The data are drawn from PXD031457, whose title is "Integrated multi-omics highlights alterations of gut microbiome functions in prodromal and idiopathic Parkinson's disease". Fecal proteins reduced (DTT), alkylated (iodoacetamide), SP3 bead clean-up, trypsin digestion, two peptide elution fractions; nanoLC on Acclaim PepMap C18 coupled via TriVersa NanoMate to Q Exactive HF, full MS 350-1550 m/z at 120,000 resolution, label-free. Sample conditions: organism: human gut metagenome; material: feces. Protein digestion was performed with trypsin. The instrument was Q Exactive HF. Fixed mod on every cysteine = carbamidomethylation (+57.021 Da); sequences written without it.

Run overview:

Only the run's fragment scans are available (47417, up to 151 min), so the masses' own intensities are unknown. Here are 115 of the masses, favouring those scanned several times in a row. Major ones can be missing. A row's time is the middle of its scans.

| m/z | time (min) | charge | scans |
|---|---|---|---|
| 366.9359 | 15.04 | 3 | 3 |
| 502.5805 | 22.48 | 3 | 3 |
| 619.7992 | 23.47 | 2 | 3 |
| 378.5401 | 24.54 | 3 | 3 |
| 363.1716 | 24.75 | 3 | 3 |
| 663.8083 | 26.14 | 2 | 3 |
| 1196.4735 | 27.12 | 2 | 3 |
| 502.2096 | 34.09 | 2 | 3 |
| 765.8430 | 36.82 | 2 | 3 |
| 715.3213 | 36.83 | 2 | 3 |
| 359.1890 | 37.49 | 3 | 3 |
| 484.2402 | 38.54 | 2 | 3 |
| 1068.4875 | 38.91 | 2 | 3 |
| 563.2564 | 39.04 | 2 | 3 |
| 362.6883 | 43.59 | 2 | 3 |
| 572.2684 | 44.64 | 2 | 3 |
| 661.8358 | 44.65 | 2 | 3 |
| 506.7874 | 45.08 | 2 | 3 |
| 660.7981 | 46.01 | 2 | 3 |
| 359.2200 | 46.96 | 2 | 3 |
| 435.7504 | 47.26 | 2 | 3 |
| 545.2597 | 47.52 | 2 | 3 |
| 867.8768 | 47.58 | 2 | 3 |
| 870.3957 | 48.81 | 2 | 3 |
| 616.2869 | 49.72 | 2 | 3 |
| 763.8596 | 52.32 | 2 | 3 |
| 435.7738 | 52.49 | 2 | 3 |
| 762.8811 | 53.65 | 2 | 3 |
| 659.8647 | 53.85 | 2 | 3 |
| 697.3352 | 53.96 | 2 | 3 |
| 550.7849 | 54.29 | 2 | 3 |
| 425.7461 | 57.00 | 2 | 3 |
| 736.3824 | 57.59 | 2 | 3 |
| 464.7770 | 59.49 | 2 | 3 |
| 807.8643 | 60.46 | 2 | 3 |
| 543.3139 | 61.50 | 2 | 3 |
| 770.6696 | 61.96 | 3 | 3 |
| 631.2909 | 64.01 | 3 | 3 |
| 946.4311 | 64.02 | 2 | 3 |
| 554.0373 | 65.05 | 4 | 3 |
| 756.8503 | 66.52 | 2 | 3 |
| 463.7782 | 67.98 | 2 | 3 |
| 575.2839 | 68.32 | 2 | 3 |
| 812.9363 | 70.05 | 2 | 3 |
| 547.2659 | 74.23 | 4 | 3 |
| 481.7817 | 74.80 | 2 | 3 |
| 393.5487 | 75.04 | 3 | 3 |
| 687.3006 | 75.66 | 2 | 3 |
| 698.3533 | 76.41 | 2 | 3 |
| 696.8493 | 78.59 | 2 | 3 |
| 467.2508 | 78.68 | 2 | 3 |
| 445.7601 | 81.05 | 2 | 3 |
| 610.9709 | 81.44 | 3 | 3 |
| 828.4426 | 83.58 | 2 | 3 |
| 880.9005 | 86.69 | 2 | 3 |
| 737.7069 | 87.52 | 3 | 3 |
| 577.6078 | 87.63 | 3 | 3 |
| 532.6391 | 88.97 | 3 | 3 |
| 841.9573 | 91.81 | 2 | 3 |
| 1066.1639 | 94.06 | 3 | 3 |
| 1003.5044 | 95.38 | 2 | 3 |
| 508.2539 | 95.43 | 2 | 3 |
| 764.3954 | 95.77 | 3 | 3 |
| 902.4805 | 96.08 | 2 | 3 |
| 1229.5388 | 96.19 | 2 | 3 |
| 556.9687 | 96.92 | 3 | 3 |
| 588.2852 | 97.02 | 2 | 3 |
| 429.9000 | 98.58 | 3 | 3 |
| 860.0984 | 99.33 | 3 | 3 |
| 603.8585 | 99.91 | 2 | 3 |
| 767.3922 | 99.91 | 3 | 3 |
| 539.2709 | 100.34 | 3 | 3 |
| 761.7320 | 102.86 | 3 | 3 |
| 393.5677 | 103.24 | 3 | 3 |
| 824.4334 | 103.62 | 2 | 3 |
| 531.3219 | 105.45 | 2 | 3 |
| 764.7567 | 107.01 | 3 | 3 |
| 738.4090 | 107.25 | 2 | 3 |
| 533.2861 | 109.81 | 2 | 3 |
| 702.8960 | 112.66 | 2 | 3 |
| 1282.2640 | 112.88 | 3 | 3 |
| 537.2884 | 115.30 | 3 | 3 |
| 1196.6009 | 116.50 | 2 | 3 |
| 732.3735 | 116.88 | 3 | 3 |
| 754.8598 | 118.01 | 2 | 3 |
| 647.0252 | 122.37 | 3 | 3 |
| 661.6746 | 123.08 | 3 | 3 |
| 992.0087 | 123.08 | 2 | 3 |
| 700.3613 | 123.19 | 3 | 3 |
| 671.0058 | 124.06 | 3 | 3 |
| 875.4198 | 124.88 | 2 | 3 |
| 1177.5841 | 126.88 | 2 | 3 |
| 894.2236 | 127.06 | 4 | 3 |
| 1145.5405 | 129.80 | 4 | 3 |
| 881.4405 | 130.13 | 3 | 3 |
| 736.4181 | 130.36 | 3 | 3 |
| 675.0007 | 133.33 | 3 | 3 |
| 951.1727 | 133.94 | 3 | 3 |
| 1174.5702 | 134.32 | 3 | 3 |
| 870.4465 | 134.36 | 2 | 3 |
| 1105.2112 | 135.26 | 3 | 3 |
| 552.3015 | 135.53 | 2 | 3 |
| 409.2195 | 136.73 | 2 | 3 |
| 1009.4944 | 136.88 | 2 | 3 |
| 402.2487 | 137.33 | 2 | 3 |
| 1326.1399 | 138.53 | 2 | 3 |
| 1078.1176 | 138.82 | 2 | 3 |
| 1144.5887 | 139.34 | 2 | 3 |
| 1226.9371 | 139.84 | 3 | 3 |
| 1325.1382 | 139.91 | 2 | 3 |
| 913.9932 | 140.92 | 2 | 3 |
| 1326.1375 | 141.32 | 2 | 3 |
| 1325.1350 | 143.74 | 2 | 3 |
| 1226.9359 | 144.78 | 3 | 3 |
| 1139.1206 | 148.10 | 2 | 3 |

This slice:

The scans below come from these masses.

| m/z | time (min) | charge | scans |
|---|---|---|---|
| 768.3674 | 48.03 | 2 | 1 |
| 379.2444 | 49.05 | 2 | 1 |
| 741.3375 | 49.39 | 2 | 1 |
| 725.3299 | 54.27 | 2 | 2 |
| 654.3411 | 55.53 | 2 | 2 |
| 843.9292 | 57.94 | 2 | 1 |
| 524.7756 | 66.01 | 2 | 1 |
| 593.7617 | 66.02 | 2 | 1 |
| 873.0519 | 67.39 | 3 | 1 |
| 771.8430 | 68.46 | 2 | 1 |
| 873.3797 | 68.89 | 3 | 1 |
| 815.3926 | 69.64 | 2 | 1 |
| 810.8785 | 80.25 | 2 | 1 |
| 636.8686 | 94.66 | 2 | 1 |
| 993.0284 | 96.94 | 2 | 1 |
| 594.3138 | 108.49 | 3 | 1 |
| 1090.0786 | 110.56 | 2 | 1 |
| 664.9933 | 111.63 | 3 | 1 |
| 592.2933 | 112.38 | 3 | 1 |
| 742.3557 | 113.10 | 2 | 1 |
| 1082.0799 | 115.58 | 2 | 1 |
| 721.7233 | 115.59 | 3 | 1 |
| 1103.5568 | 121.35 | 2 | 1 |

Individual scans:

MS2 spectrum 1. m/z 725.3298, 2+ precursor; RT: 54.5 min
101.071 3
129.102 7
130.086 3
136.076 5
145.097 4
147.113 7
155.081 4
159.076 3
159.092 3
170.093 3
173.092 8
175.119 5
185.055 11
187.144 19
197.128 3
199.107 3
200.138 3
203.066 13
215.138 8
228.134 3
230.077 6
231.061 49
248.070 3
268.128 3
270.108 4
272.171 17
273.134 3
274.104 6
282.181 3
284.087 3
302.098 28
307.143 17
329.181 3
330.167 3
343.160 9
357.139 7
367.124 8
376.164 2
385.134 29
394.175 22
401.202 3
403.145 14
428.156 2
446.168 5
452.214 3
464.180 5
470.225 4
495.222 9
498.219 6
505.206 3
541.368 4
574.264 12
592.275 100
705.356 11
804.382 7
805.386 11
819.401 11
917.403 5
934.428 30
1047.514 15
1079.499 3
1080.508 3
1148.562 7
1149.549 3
Ions assigned: y1-H2O 129.10 | y1-NH3 130.09 | AT-CO internal 145.10 | y1 147.11 | AT-H2O internal 155.08 | AT internal 173.09 | TL-CO internal 187.14 | TL-H2O internal 197.13 | PT internal 199.11 | NL-CO internal 200.14 | a2 203.07 | TL internal 215.14 | NL internal 228.13 | DN internal 230.08 | b2 231.06 | SC internal 248.07 | a3 274.10 | b3-H2O 284.09 | b3 302.10 | y2 307.14 | TLD internal 330.17 | LDN internal 343.16 | y3-H2O 376.16 | b4-H2O 385.13 | y3 394.18 | y7-H2O++ 401.20 | b4 403.15 | PTSC internal 446.17 | y4 495.22 | b5-H2O 498.22 | y5-H2O 574.26 | y5 592.28 | y6 705.36 | y7 819.40 | y8-NH3 917.40 | y8 934.43 | y9 1047.51 | y10 1148.56
Candidate: DDATLDNLPTSCK
How sure: 50%
Also possible: DDATLDNIPTSCK 50%

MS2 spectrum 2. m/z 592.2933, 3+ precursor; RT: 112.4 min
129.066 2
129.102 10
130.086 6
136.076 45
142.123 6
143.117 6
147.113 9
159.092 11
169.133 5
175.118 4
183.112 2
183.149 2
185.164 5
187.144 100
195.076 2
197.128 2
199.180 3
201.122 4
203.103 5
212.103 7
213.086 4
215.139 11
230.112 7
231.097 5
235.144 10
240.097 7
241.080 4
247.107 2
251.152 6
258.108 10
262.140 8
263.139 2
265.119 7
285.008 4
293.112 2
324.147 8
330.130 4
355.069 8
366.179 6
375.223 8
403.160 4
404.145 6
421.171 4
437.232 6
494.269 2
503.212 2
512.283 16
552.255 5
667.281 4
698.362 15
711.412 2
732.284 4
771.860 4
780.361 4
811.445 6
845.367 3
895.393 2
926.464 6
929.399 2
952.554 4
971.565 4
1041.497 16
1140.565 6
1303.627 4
Ions assigned: y1-H2O 129.10 | y1-NH3 130.09 | imm(Y) 136.08 | y1 147.11 | imm(W) 159.09 | a2 187.14 | b2-H2O 197.13 | b2 215.14 | QE-CO internal 230.11 | YV-CO internal 235.14 | QE-H2O internal 240.10 | HL internal 251.15 | QE internal 258.11 | y2 262.14 | YV internal 263.14 | EY-CO internal 265.12 | EY internal 293.11 | WH internal 324.15 | VDD internal 330.13 | HLD internal 366.18 | y3 375.22 | QEY-H2O internal 403.16 | QEY internal 421.17 | IWH internal 437.23 | y4-H2O 494.27 | y4 512.28 | DIWH internal 552.26 | y5 698.36 | y12-H2O++ 771.86 | y6 811.45 | y7 926.46 | y8 1041.50 | y9 1140.57 | y10 1303.63
Candidate: TIQEYVDDIWHLDK
How sure: 99%

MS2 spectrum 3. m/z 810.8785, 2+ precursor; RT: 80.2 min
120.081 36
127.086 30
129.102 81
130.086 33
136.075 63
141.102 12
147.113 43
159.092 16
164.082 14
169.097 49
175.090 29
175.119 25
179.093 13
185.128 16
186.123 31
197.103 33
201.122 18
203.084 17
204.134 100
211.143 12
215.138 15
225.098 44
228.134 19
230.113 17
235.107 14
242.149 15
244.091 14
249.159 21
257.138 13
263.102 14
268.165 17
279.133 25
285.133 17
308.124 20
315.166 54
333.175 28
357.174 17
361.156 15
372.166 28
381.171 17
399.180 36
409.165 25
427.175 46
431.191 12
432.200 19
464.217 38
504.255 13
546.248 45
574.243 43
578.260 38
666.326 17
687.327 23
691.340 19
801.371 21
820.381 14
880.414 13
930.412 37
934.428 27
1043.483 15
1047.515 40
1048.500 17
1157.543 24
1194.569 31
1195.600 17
Ions assigned: imm(F) 120.08 | y1-H2O 129.10 | y1-NH3 130.09 | y1 147.11 | a2 175.09 | y2-H2O 186.12 | SH-CO internal 197.10 | b2 203.08 | y2 204.13 | SH internal 225.10 | LN internal 228.13 | NE internal 244.09 | HF-CO internal 257.14 | HF internal 285.13 | y3-H2O 315.17 | y3 333.18 | LNE internal 357.17 | SHF internal 372.17 | a4 399.18 | b4-H2O 409.17 | b4 427.18 | y4 464.22 | a5 546.25 | b5 574.24 | y5 578.26 | y11++ 666.33 | b6 687.33 | y6 691.34 | b7 801.37 | y7 820.38 | b8 930.41 | y8 934.43 | b9 1043.48 | y9 1047.52 | b10 1157.54 | y10 1194.57
Candidate: AMSHFLNELNMEGK
How sure: 99%

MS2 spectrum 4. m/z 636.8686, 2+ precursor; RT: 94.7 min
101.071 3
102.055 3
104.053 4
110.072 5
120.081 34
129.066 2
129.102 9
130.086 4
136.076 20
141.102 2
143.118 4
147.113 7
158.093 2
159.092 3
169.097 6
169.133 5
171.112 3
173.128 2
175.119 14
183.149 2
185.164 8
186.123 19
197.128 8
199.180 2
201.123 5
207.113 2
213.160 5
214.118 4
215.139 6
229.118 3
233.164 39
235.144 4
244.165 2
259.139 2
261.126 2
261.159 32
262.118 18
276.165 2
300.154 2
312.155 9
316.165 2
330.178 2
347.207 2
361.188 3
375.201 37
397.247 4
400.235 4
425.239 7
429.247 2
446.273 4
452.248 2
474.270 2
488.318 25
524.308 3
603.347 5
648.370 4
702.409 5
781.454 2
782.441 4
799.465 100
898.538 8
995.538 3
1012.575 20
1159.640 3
Ions assigned: imm(F) 120.08 | y1-NH3 158.09 | VP-CO internal 169.13 | VT-CO internal 173.13 | y1 175.12 | IV-CO internal 185.16 | NV-CO internal 186.12 | VP internal 197.13 | VT internal 201.12 | IV internal 213.16 | NV internal 214.12 | DI internal 229.12 | a2 233.16 | y2-NH3 259.14 | b2 261.16 | FN internal 262.12 | y2 276.17 | PVD internal 312.16 | a3 347.21 | FNV internal 361.19 | b3 375.20 | y7++ 400.24 | PVDI internal 425.24 | a4 446.27 | b4 474.27 | y4 488.32 | PVDIV internal 524.31 | y5 603.35 | y6 702.41 | y7-H2O 781.45 | y7-NH3 782.44 | y7 799.47 | y8 898.54 | y9-NH3 995.54 | y9 1012.58 | y10 1159.64
Candidate: IFNVPVDIVTR
How sure: 99%

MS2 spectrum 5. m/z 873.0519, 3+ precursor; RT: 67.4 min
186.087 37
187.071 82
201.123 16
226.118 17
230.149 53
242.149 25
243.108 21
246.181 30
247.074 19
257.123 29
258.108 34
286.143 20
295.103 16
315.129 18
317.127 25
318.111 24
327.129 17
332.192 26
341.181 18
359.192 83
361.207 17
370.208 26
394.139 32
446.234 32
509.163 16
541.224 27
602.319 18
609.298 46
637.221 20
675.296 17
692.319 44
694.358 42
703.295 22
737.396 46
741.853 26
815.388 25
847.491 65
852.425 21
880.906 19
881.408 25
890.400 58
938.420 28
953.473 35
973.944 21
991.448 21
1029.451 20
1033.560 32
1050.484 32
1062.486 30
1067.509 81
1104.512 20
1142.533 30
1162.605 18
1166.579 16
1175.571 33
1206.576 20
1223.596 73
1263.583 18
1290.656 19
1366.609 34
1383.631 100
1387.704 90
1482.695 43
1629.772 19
Ions assigned: AN internal 186.09 | b2 187.07 | NQ internal 243.11 | DM internal 247.07 | b3 258.11 | QAD internal 315.13 | VCG internal 317.13 | ADM internal 318.11 | y3 332.19 | y4 446.23 | y5 609.30 | y12++ 692.32 | y6 737.40 | y13++ 741.85 | y14++ 815.39 | y7 852.43 | y15++ 880.91 | y15++ isotope 881.41 | y16++ 938.42 | y8 953.47 | y17++ 973.94 | y18-NH3++ 1029.45 | y9-NH3 1050.48 | y9 1067.51 | y10 1166.58 | y11-NH3 1206.58 | y11 1223.60 | y12-NH3 1366.61 | y12 1383.63 | y13 1482.70 | y14 1629.77
Candidate: ADANGNQADMFVCGVNTDKYNGQK
How sure: 99%
Likely also present: TKEPGAEGEPLYLDVK [z=2] - b2 230.15 | y2 246.18 | b3 359.19 | y3 361.21 | y7 847.49 | y9 1033.56 | y10 1162.61 | y12 1290.66 | y13 1387.70

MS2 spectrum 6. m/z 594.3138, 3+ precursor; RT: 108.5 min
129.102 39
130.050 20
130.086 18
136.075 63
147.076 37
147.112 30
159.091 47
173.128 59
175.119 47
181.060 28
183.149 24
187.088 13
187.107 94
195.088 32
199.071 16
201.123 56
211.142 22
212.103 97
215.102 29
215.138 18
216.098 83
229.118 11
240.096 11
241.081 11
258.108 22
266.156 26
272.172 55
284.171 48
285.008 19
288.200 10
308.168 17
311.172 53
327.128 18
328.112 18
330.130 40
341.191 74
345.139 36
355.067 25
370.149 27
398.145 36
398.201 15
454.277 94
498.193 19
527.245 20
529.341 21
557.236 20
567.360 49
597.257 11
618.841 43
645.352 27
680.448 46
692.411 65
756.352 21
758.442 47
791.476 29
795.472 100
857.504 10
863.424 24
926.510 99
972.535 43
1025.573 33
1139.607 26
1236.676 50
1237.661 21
Ions assigned: y1-H2O 129.10 | y1-NH3 130.09 | y1 147.11 | a2 173.13 | b2 201.12 | y2 284.17 | b3-H2O 311.17 | SQE-H2O internal 327.13 | y3 341.19 | SQE internal 345.14 | SPNV internal 398.20 | y4 454.28 | b5-H2O 527.25 | PNVMD internal 557.24 | y5 567.36 | y11++ 618.84 | y6 680.45 | b7 756.35 | y7 795.47 | y8 926.51 | y9 1025.57 | y11 1236.68
Candidate: ISQESPNVMDLILGHK
How sure: 99%

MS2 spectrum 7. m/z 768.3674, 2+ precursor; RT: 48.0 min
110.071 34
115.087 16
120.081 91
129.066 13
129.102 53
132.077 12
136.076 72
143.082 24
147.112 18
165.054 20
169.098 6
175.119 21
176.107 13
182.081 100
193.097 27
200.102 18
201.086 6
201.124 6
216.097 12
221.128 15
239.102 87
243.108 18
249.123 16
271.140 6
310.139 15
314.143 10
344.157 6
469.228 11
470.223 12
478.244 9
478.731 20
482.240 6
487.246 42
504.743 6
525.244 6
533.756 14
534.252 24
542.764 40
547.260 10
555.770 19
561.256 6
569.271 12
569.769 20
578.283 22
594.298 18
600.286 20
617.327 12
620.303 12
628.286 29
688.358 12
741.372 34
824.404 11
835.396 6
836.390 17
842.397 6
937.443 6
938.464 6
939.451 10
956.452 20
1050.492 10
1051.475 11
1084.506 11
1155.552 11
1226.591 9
Ions assigned: imm(H) 110.07 | AA-CO internal 115.09 | imm(F) 120.08 | AG internal 129.07 | imm(Y) 136.08 | AA internal 143.08 | y1 182.08 | QA internal 200.10 | TN internal 216.10 | a2 221.13 | y2 239.10 | NQ internal 243.11 | b2 249.12 | QAA internal 271.14 | y3 310.14 | NQA internal 314.14 | TNQ internal 344.16 | b8-NH3++ 470.22 | b8++ 478.73 | b9-H2O++ 533.76 | b9-NH3++ 534.25 | b9++ 542.76 | b10-H2O++ 569.27 | b10-NH3++ 569.77 | b10++ 578.28 | a5 600.29 | b5 628.29 | b6 741.37 | b7-H2O 824.40 | b8-H2O 938.46 | b8 956.45 | b9 1084.51 | b10 1155.55 | b11 1226.59
Candidate: FTNQHITNQAAAGY
How sure: 99%

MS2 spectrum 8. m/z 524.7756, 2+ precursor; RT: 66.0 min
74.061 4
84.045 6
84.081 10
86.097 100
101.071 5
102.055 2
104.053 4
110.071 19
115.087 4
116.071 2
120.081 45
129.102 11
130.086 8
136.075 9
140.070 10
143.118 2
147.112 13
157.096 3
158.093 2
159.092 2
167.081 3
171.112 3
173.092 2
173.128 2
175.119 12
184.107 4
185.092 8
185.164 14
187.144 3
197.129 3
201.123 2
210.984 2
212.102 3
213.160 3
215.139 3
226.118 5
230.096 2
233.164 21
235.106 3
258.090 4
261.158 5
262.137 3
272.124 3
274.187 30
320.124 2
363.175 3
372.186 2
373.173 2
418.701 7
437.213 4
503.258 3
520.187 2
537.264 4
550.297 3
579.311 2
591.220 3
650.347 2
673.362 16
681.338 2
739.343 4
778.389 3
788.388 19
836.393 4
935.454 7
Ions assigned: imm(L/I) 86.10 | imm(F) 120.08 | GL-CO internal 143.12 | y1-NH3 158.09 | GL internal 171.11 | y1 175.12 | a2 233.16 | b2 261.16 | y2 274.19 | FDG internal 320.12 | y3-NH3 372.19 | y4 503.26 | y6 673.36 | y7 788.39 | y8 935.45
Candidate: IFDGLNDVR
How sure: 99%

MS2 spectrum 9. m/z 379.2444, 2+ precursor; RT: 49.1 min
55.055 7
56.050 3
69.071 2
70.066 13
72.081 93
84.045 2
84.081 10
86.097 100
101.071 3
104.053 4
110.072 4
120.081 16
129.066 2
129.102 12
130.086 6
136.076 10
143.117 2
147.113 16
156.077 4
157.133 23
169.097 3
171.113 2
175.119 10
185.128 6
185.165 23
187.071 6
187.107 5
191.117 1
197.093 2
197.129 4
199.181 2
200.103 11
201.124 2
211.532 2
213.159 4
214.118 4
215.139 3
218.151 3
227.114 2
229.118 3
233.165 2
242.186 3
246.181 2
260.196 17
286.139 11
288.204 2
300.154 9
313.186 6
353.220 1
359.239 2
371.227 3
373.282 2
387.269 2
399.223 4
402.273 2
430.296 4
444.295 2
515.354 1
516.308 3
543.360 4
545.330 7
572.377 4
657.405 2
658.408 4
Ions assigned: none
Candidate: none found

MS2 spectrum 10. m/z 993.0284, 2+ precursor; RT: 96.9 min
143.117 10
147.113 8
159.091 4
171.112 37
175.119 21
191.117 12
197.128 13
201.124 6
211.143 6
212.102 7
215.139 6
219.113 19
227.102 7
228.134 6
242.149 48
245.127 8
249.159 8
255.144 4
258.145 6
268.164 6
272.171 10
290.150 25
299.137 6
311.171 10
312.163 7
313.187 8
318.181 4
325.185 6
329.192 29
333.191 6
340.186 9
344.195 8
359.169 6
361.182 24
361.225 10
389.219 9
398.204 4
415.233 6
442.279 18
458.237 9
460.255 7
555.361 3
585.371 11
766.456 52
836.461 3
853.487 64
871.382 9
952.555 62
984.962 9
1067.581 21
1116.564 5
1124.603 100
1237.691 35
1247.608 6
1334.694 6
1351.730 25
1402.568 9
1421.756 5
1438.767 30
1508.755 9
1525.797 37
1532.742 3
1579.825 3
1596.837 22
Ions assigned: a2 143.12 | b2 171.11 | y1 175.12 | AF-CO internal 191.12 | PN internal 212.10 | AF internal 219.11 | NL internal 228.13 | b3 242.15 | y2-NH3 255.14 | LGP internal 268.16 | y2 272.17 | AAF internal 290.15 | SPN internal 299.14 | y3-NH3 312.16 | PNI internal 325.19 | y3 329.19 | a4 361.23 | b4 389.22 | VSPN internal 398.20 | y4 442.28 | b5 460.26 | y5 555.36 | y7 766.46 | y8-NH3 836.46 | y8 853.49 | y9 952.56 | y10 1067.58 | y11 1124.60 | y12 1237.69 | y13-NH3 1334.69 | y13 1351.73 | y14 1438.77 | y15-NH3 1508.76 | y15 1525.80 | y16 1596.84
Candidate: VAAFASSNLGDVSPNILGPR
How sure: 99%

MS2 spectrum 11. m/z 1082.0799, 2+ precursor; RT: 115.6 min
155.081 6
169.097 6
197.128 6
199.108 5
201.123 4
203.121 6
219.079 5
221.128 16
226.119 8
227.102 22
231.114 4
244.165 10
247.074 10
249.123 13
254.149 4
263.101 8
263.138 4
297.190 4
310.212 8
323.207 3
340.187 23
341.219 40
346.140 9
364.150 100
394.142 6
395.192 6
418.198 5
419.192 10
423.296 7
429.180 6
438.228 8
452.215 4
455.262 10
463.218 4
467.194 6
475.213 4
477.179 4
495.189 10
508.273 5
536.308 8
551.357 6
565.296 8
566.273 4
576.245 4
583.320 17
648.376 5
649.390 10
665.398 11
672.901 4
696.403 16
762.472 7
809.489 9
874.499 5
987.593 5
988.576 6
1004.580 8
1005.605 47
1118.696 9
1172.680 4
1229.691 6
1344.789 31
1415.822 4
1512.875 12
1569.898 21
Ions assigned: GP internal 155.08 | PA internal 169.10 | PV internal 197.13 | PE-CO internal 199.11 | DM-CO internal 219.08 | a2 221.13 | GPA internal 226.12 | PE internal 227.10 | b2-H2O 231.11 | y2 244.17 | DM internal 247.07 | b2 249.12 | VGP internal 254.15 | FD internal 263.10 | LPV internal 310.21 | y3-H2O 323.21 | PEL internal 340.19 | y3 341.22 | b3-H2O 346.14 | b3 364.15 | FDM internal 394.14 | PAPE internal 395.19 | LPVI internal 423.30 | y4 455.26 | a4 467.19 | b4-H2O 477.18 | b4 495.19 | PAPEL internal 508.27 | PELPV internal 536.31 | PVILGA internal 551.36 | b5-H2O 576.25 | y6 583.32 | PELPVI internal 649.39 | y13++ 672.90 | y7 696.40 | y8 809.49 | y10-NH3 988.58 | y10 1005.61 | y11 1118.70 | y13 1344.79 | y14 1415.82 | y15 1512.88 | y16 1569.90
Candidate: TFDMVGPAPELPVILGANPPK
How sure: 99%

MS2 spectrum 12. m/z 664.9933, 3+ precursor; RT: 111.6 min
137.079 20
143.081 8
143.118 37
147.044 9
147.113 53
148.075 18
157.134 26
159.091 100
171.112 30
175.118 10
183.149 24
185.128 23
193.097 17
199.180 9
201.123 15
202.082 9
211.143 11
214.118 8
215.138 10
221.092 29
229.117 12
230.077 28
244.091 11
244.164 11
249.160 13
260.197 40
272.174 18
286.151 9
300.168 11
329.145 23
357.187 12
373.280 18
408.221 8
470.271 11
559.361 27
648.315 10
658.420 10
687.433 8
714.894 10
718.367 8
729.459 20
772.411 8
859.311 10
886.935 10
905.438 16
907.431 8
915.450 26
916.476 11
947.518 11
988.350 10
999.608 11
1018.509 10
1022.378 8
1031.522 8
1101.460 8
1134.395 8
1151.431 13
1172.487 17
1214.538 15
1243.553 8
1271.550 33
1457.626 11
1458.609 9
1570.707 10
Ions assigned: none
Candidate: unassigned

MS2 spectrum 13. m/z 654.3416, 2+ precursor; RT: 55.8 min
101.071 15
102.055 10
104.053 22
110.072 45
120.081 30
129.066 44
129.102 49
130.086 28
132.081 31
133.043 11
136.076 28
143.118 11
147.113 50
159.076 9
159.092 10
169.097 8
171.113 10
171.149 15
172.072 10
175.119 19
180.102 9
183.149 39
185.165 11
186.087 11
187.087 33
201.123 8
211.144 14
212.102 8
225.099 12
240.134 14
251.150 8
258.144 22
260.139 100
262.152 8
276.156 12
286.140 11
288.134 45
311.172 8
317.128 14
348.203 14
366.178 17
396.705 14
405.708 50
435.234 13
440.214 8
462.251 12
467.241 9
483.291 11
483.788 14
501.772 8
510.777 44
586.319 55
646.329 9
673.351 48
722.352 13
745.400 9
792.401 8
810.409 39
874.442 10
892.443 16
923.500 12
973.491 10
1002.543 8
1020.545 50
Ions assigned: imm(E) 102.06 | imm(H) 110.07 | y1-H2O 129.10 | y1-NH3 130.09 | y1 147.11 | imm(W) 159.09 | PL-CO internal 183.15 | PL internal 211.14 | PN internal 212.10 | HS internal 225.10 | LH internal 251.15 | y2-H2O 258.14 | a2 260.14 | y2 276.16 | b2 288.13 | PNV internal 311.17 | PLH internal 348.20 | y7-H2O++ 396.71 | y7++ 405.71 | PLHS internal 435.23 | PNVE internal 440.21 | y8++ 462.25 | y9-H2O++ 501.77 | y9++ 510.78 | y5 586.32 | PLHSPN internal 646.33 | y6 673.35 | y7-H2O 792.40 | y7 810.41 | y8 923.50 | y9-H2O 1002.54 | y9 1020.55
Candidate: TWPLHSPNVEK
How sure: 99%

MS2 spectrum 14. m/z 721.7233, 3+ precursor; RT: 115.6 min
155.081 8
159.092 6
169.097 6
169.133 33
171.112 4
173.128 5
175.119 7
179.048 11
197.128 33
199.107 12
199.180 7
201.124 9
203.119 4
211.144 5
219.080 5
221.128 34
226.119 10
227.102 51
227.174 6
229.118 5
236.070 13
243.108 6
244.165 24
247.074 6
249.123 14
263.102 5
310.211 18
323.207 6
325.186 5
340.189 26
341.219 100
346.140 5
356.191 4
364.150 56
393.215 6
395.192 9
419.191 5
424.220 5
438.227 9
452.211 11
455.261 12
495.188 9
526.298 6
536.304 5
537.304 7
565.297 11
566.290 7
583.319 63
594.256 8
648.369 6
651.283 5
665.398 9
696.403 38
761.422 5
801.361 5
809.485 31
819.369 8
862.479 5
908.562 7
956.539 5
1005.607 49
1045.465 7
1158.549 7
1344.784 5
Same neutral mass as scan 11, at another charge and at about the same time. Recurring here: scan 11's y2, y3, y4, y6, y7, y8, y10 and y13.
Ions assigned: GP internal 155.08 | PA internal 169.10 | PV-CO internal 169.13 | y3++ 171.11 | PV internal 197.13 | PE-CO internal 199.11 | IL-CO internal 199.18 | LP internal 211.14 | DM-CO internal 219.08 | a2 221.13 | GPA internal 226.12 | PE internal 227.10 | IL internal 227.17 | GAN internal 243.11 | y2 244.17 | DM internal 247.07 | b2 249.12 | FD internal 263.10 | LPV internal 310.21 | y3-H2O 323.21 | VGPA internal 325.19 | y7-NH3++ 340.19 | y3 341.22 | b3-H2O 346.14 | LGAN internal 356.19 | b3 364.15 | PAPE internal 395.19 | y4 455.26 | b4 495.19 | y5 526.30 | PELPV internal 536.30 | y6-NH3 566.29 | y6 583.32 | b5 594.26 | b6 651.28 | y7 696.40 | b8-H2O 801.36 | y8 809.49 | b8 819.37 | y9 908.56 | y10 1005.61 | b10 1045.47 | b11 1158.55 | y13 1344.78
Candidate: TFDMVGPAPELPVILGANPPK
How sure: 99%

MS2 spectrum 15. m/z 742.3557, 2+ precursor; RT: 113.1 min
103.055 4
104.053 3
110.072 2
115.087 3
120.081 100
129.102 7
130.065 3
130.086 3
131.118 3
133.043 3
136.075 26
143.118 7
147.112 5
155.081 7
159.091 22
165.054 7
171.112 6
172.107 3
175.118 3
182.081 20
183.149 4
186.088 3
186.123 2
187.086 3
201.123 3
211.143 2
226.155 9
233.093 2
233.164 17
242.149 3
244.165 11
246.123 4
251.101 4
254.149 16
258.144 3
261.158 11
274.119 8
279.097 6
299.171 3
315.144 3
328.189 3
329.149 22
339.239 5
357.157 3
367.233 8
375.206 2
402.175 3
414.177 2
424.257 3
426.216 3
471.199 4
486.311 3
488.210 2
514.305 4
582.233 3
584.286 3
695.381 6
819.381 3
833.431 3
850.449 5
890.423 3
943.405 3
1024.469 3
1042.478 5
Ions assigned: imm(M) 104.05 | y1-H2O 129.10 | y1-NH3 130.09 | imm(C(cam)) 133.04 | imm(Y) 136.08 | y1 147.11 | y2-H2O 226.16 | y2 244.17 | a2 251.10 | b2 279.10 | y3 375.21 | y7 833.43
Candidate: YDLCVLDVMMPK
How sure: 90%

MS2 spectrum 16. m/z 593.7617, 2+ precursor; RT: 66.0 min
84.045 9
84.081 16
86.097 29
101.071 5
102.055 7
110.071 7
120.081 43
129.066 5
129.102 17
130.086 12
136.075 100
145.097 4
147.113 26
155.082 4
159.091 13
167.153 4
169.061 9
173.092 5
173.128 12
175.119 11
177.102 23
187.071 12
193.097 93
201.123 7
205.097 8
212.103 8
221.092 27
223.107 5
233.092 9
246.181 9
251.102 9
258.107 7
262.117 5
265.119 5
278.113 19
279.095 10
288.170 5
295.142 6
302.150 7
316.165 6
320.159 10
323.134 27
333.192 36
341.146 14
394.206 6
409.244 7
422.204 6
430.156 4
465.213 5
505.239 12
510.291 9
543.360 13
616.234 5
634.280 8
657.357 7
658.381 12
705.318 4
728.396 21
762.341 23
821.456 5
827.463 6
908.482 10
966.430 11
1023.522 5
Ions assigned: imm(E-H2O) 84.05 | imm(K-NH3) 84.08 | GA-CO internal 101.07 | imm(E) 102.06 | imm(F) 120.08 | GA internal 129.07 | y1-H2O 129.10 | y1-NH3 130.09 | imm(Y) 136.08 | y1 147.11 | imm(W) 159.09 | EG-H2O internal 169.06 | GF-CO internal 177.10 | EG internal 187.07 | a2 193.10 | GF internal 205.10 | b2 221.09 | GAE internal 258.11 | GFG internal 262.12 | b3 278.11 | y2-NH3 316.17 | y2 333.19 | y4 505.24 | y5 634.28 | y6 705.32 | y7 762.34 | y9 966.43
Candidate: GYGFGAEGDWK
How sure: 99%

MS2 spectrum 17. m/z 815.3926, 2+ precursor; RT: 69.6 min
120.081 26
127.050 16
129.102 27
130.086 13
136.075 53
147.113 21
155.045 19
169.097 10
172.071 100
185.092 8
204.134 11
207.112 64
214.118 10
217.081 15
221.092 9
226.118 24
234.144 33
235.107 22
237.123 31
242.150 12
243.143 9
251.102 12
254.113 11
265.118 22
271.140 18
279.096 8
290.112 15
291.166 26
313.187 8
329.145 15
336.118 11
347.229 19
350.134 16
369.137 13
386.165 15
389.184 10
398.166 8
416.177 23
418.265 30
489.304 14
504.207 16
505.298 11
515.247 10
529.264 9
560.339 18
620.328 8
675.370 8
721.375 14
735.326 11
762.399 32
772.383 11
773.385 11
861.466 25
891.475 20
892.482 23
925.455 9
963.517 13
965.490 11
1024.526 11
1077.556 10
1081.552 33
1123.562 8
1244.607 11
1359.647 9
Ions assigned: y1-H2O 129.10 | y1-NH3 130.09 | imm(Y) 136.08 | y1 147.11 | b2-NH3 155.05 | b2 172.07 | NV internal 214.12 | YG internal 221.09 | y2 234.14 | a3 243.14 | DY-CO internal 251.10 | b3-NH3 254.11 | b3 271.14 | DY internal 279.10 | NVD internal 329.15 | DYG internal 336.12 | y3 347.23 | b4-NH3 369.14 | b4 386.17 | y4 418.27 | y5 489.30 | y6 560.34 | y7 675.37 | y8 762.40 | y9 861.47 | y10 1024.53 | y11 1081.55 | y12 1244.61 | y13 1359.65
Candidate: GNVDYGYVSDAAAISK
How sure: 99%

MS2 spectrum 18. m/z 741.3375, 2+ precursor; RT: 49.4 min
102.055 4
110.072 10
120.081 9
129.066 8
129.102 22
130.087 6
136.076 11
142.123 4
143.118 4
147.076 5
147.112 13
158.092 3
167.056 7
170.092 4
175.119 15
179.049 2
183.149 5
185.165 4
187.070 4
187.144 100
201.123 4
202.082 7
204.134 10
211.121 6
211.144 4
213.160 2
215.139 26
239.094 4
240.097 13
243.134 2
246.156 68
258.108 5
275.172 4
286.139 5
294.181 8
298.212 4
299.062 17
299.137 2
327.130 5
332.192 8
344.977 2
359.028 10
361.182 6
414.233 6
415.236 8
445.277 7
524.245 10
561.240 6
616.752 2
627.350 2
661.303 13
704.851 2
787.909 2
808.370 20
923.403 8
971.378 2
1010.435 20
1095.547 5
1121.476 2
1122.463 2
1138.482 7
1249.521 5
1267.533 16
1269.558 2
Ions assigned: imm(E) 102.06 | imm(H) 110.07 | imm(F) 120.08 | imm(Y) 136.08 | y1-NH3 158.09 | y1 175.12 | DA internal 187.07 | a2 187.14 | b2 215.14 | EQ-H2O internal 240.10 | IE internal 243.13 | y2 246.16 | EQ internal 258.11 | y3 361.18 | y4 524.25 | b9++ 561.24 | y5 661.30 | y6 808.37 | y7 923.40 | y8 1010.44 | b9 1121.48 | y9 1138.48 | y10-H2O 1249.52 | y10 1267.53
Candidate: TIEQSDFHYDAR
How sure: 99%

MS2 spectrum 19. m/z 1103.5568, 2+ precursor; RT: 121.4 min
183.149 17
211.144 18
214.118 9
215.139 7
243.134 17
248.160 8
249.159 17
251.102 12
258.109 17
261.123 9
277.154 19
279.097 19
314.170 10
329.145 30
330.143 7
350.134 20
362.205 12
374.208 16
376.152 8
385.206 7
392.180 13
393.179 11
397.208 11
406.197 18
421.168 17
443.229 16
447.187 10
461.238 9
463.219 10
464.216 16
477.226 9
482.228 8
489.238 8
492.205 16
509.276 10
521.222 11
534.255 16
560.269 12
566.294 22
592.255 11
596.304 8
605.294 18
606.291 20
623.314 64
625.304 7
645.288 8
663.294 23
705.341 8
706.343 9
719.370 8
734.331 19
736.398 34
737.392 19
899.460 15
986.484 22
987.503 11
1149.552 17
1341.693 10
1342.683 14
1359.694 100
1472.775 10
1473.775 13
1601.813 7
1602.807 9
Ions assigned: IP-CO internal 183.15 | IP internal 211.14 | b3 214.12 | LE-CO internal 215.14 | LE internal 243.13 | y2 248.16 | YL-CO internal 249.16 | YS internal 251.10 | AAD internal 258.11 | YL internal 277.15 | DY internal 279.10 | b4 329.15 | ADY internal 350.13 | y3 362.21 | PLY internal 374.21 | DYL internal 392.18 | YLE internal 406.20 | AADY internal 421.17 | PLYS internal 461.24 | ADYL internal 463.22 | a5 464.22 | b5 492.21 | y4 509.28 | DYLE internal 521.22 | y5 566.29 | b6 605.29 | y6-NH3 606.29 | y6 623.31 | a7 706.34 | y7-NH3 719.37 | b7 734.33 | y7 736.40 | y8 899.46 | y9 986.48 | y10 1149.55 | y12-H2O 1341.69 | y12-NH3 1342.68 | y12 1359.69 | y13 1472.78 | y13 isotope 1473.78 | y14 1601.81 | y14 isotope 1602.81
Candidate: AAADYLEIPLYSYLGGFNTK
How sure: 99%

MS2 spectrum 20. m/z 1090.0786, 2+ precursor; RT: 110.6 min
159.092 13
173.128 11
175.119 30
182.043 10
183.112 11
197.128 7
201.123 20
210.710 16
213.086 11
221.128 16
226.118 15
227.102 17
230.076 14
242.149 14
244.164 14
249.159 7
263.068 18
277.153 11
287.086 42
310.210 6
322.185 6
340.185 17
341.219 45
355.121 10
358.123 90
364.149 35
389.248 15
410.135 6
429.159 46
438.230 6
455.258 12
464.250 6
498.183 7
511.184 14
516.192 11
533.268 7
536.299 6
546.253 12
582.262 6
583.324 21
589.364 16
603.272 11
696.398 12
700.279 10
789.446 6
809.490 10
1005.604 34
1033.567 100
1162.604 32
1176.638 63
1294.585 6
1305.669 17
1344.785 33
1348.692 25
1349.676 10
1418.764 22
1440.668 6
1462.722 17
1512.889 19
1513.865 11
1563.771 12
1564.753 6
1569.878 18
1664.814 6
Against scan 14, the neutral mass is about 15.99 Da heavier. Recurring here: that scan's y2, y3, y4, y6, y7, y8, y10 and y13. Moved by the same mass: scan 14's b4 to 511.18.
Ions assigned: a2 221.13 | GPA internal 226.12 | LGA internal 242.15 | y2 244.16 | LPV internal 310.21 | PEL internal 340.19 | y3 341.22 | b3 364.15 | FDM[Oxidation] internal 410.14 | y4-NH3 438.23 | y4 455.26 | b4 511.18 | b5-CH4SO 546.25 | y6 583.32 | b6-CH4SO 603.27 | y7 696.40 | y8 809.49 | y10 1005.60 | y13 1344.79 | y15 1512.89 | y16 1569.88
Candidate: TFDM[Oxidation]VGPAPELPVILGANPPK
How sure: 99%

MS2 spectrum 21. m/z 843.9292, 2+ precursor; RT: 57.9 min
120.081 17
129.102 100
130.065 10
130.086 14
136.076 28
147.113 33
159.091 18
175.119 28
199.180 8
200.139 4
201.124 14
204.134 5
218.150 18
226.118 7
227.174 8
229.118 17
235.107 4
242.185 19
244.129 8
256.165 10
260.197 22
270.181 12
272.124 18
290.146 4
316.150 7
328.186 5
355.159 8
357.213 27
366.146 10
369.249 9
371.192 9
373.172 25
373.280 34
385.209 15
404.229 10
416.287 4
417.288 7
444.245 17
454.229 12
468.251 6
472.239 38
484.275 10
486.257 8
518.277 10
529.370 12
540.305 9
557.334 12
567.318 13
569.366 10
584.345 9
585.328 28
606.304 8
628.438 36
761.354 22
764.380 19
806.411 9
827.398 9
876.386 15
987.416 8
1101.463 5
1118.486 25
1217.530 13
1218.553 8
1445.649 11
Ions assigned: y1-H2O 129.10 | y1-NH3 130.09 | y1 147.11 | imm(W) 159.09 | y2-H2O 200.14 | y2-NH3 201.12 | y2 218.15 | b2 242.19 | DLV internal 328.19 | b3 357.21 | y3 404.23 | y4 518.28 | b5 569.37 | y7 761.35 | y8 876.39 | y9-NH3 987.42 | y10-NH3 1101.46 | y10 1118.49 | y13 1445.65
Candidate: LKDLVNQDGGENWAK
How sure: 99%

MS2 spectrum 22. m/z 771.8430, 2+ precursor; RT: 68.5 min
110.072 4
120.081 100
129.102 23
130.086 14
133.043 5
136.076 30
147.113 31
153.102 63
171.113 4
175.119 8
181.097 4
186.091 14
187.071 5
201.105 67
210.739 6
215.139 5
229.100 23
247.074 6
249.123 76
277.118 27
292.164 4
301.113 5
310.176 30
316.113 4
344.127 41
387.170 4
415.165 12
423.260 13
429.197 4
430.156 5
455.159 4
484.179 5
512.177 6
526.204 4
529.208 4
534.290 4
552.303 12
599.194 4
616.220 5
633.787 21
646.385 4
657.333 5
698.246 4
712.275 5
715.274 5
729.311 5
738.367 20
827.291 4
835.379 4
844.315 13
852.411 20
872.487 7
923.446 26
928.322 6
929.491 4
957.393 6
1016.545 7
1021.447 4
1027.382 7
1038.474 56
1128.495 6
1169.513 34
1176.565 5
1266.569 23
Ions assigned: imm(F) 120.08 | y1-H2O 129.10 | y1-NH3 130.09 | imm(Y) 136.08 | y1 147.11 | DA internal 187.07 | PM-CO internal 201.11 | PM internal 229.10 | MD internal 247.07 | a2 249.12 | b2 277.12 | y2-H2O 292.16 | DAN internal 301.11 | y2 310.18 | GEE internal 316.11 | PMD internal 344.13 | PMDA internal 415.17 | y3 423.26 | GEEL internal 429.20 | NGEE internal 430.16 | PMDAN internal 529.21 | y4-H2O 534.29 | y4 552.30 | y11++ 633.79 | y6 738.37 | y7-NH3 835.38 | y7 852.41 | y8 923.45 | y9-NH3 1021.45 | y9 1038.47 | y10 1169.51 | y11 1266.57
Candidate: FEPMDANGEELYK
How sure: 99%

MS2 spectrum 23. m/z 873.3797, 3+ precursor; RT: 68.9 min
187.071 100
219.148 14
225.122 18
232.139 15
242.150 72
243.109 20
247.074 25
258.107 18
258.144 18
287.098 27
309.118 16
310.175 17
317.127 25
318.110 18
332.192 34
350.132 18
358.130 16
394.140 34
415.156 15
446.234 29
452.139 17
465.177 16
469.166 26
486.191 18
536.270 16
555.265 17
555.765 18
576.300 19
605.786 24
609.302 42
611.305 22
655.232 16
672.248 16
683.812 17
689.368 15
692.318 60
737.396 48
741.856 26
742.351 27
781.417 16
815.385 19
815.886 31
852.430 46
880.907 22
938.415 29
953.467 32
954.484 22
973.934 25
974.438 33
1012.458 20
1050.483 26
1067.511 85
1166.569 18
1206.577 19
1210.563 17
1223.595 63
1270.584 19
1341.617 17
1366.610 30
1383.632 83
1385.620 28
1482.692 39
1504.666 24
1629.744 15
Compared with scan 5, the neutral mass is about 0.98 Da heavier. Recurring here: scan 5's y12++, y13, y13++, y14, y14++, y15++, y16++ and y17++.
Ions assigned: b2 187.07 | NQ internal 243.11 | DM internal 247.07 | b3 258.11 | y2-NH3 258.14 | N[Deamidated]GN internal 287.10 | VCG internal 317.13 | ADM internal 318.11 | y3 332.19 | DMF internal 394.14 | N[Deamidated]GNQ internal 415.16 | y4 446.23 | ADMF internal 465.18 | y5 609.30 | b7-NH3 655.23 | b7 672.25 | y12-NH3++ 683.81 | y12++ 692.32 | y6 737.40 | y13++ 741.86 | y13++ isotope 742.35 | y14++ 815.39 | y14++ isotope 815.89 | y7 852.43 | y15++ 880.91 | y16++ 938.42 | y8 953.47 | y17++ 973.93 | y17++ isotope 974.44 | y9-NH3 1050.48 | y9 1067.51 | y10 1166.57 | y11-NH3 1206.58 | y11 1223.60 | y12-NH3 1366.61 | y12 1383.63 | y13 1482.69 | y14 1629.74
Candidate: ADAN[Deamidated]GNQADMFVCGVNTDKYNGQK
How sure: 80%
Also possible: ADANGN[Deamidated]QADMFVCGVNTDKYNGQK 5%; another sequence or form 15%

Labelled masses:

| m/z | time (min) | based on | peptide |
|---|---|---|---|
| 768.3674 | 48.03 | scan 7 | FTNQHITNQAAAGY |
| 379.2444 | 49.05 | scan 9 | unknown |
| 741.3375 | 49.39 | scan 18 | TIEQSDFHYDAR |
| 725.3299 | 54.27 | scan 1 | DDATLDNLPTSCK (I or L uncertain) |
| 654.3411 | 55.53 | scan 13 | TWPLHSPNVEK |
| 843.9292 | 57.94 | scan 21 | LKDLVNQDGGENWAK |
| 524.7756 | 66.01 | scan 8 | IFDGLNDVR |
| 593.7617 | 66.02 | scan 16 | GYGFGAEGDWK |
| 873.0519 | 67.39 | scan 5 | ADANGNQADMFVCGVNTDKYNGQK |
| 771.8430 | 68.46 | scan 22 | FEPMDANGEELYK |
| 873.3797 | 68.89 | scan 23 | ADAN[Deamidated]GNQADMFVCGVNTDKYNGQK (uncertain) |
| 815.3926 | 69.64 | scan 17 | GNVDYGYVSDAAAISK |
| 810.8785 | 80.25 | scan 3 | AMSHFLNELNMEGK |
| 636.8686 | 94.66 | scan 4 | IFNVPVDIVTR |
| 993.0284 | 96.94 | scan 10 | VAAFASSNLGDVSPNILGPR |
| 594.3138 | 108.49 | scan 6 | ISQESPNVMDLILGHK |
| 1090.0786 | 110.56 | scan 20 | TFDM[Oxidation]VGPAPELPVILGANPPK |
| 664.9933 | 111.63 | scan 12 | unknown |
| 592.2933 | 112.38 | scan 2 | TIQEYVDDIWHLDK |
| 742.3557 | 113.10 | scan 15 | YDLCVLDVMMPK |
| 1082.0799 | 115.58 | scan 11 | TFDMVGPAPELPVILGANPPK |
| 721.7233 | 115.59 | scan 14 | TFDMVGPAPELPVILGANPPK |
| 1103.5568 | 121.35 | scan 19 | AAADYLEIPLYSYLGGFNTK |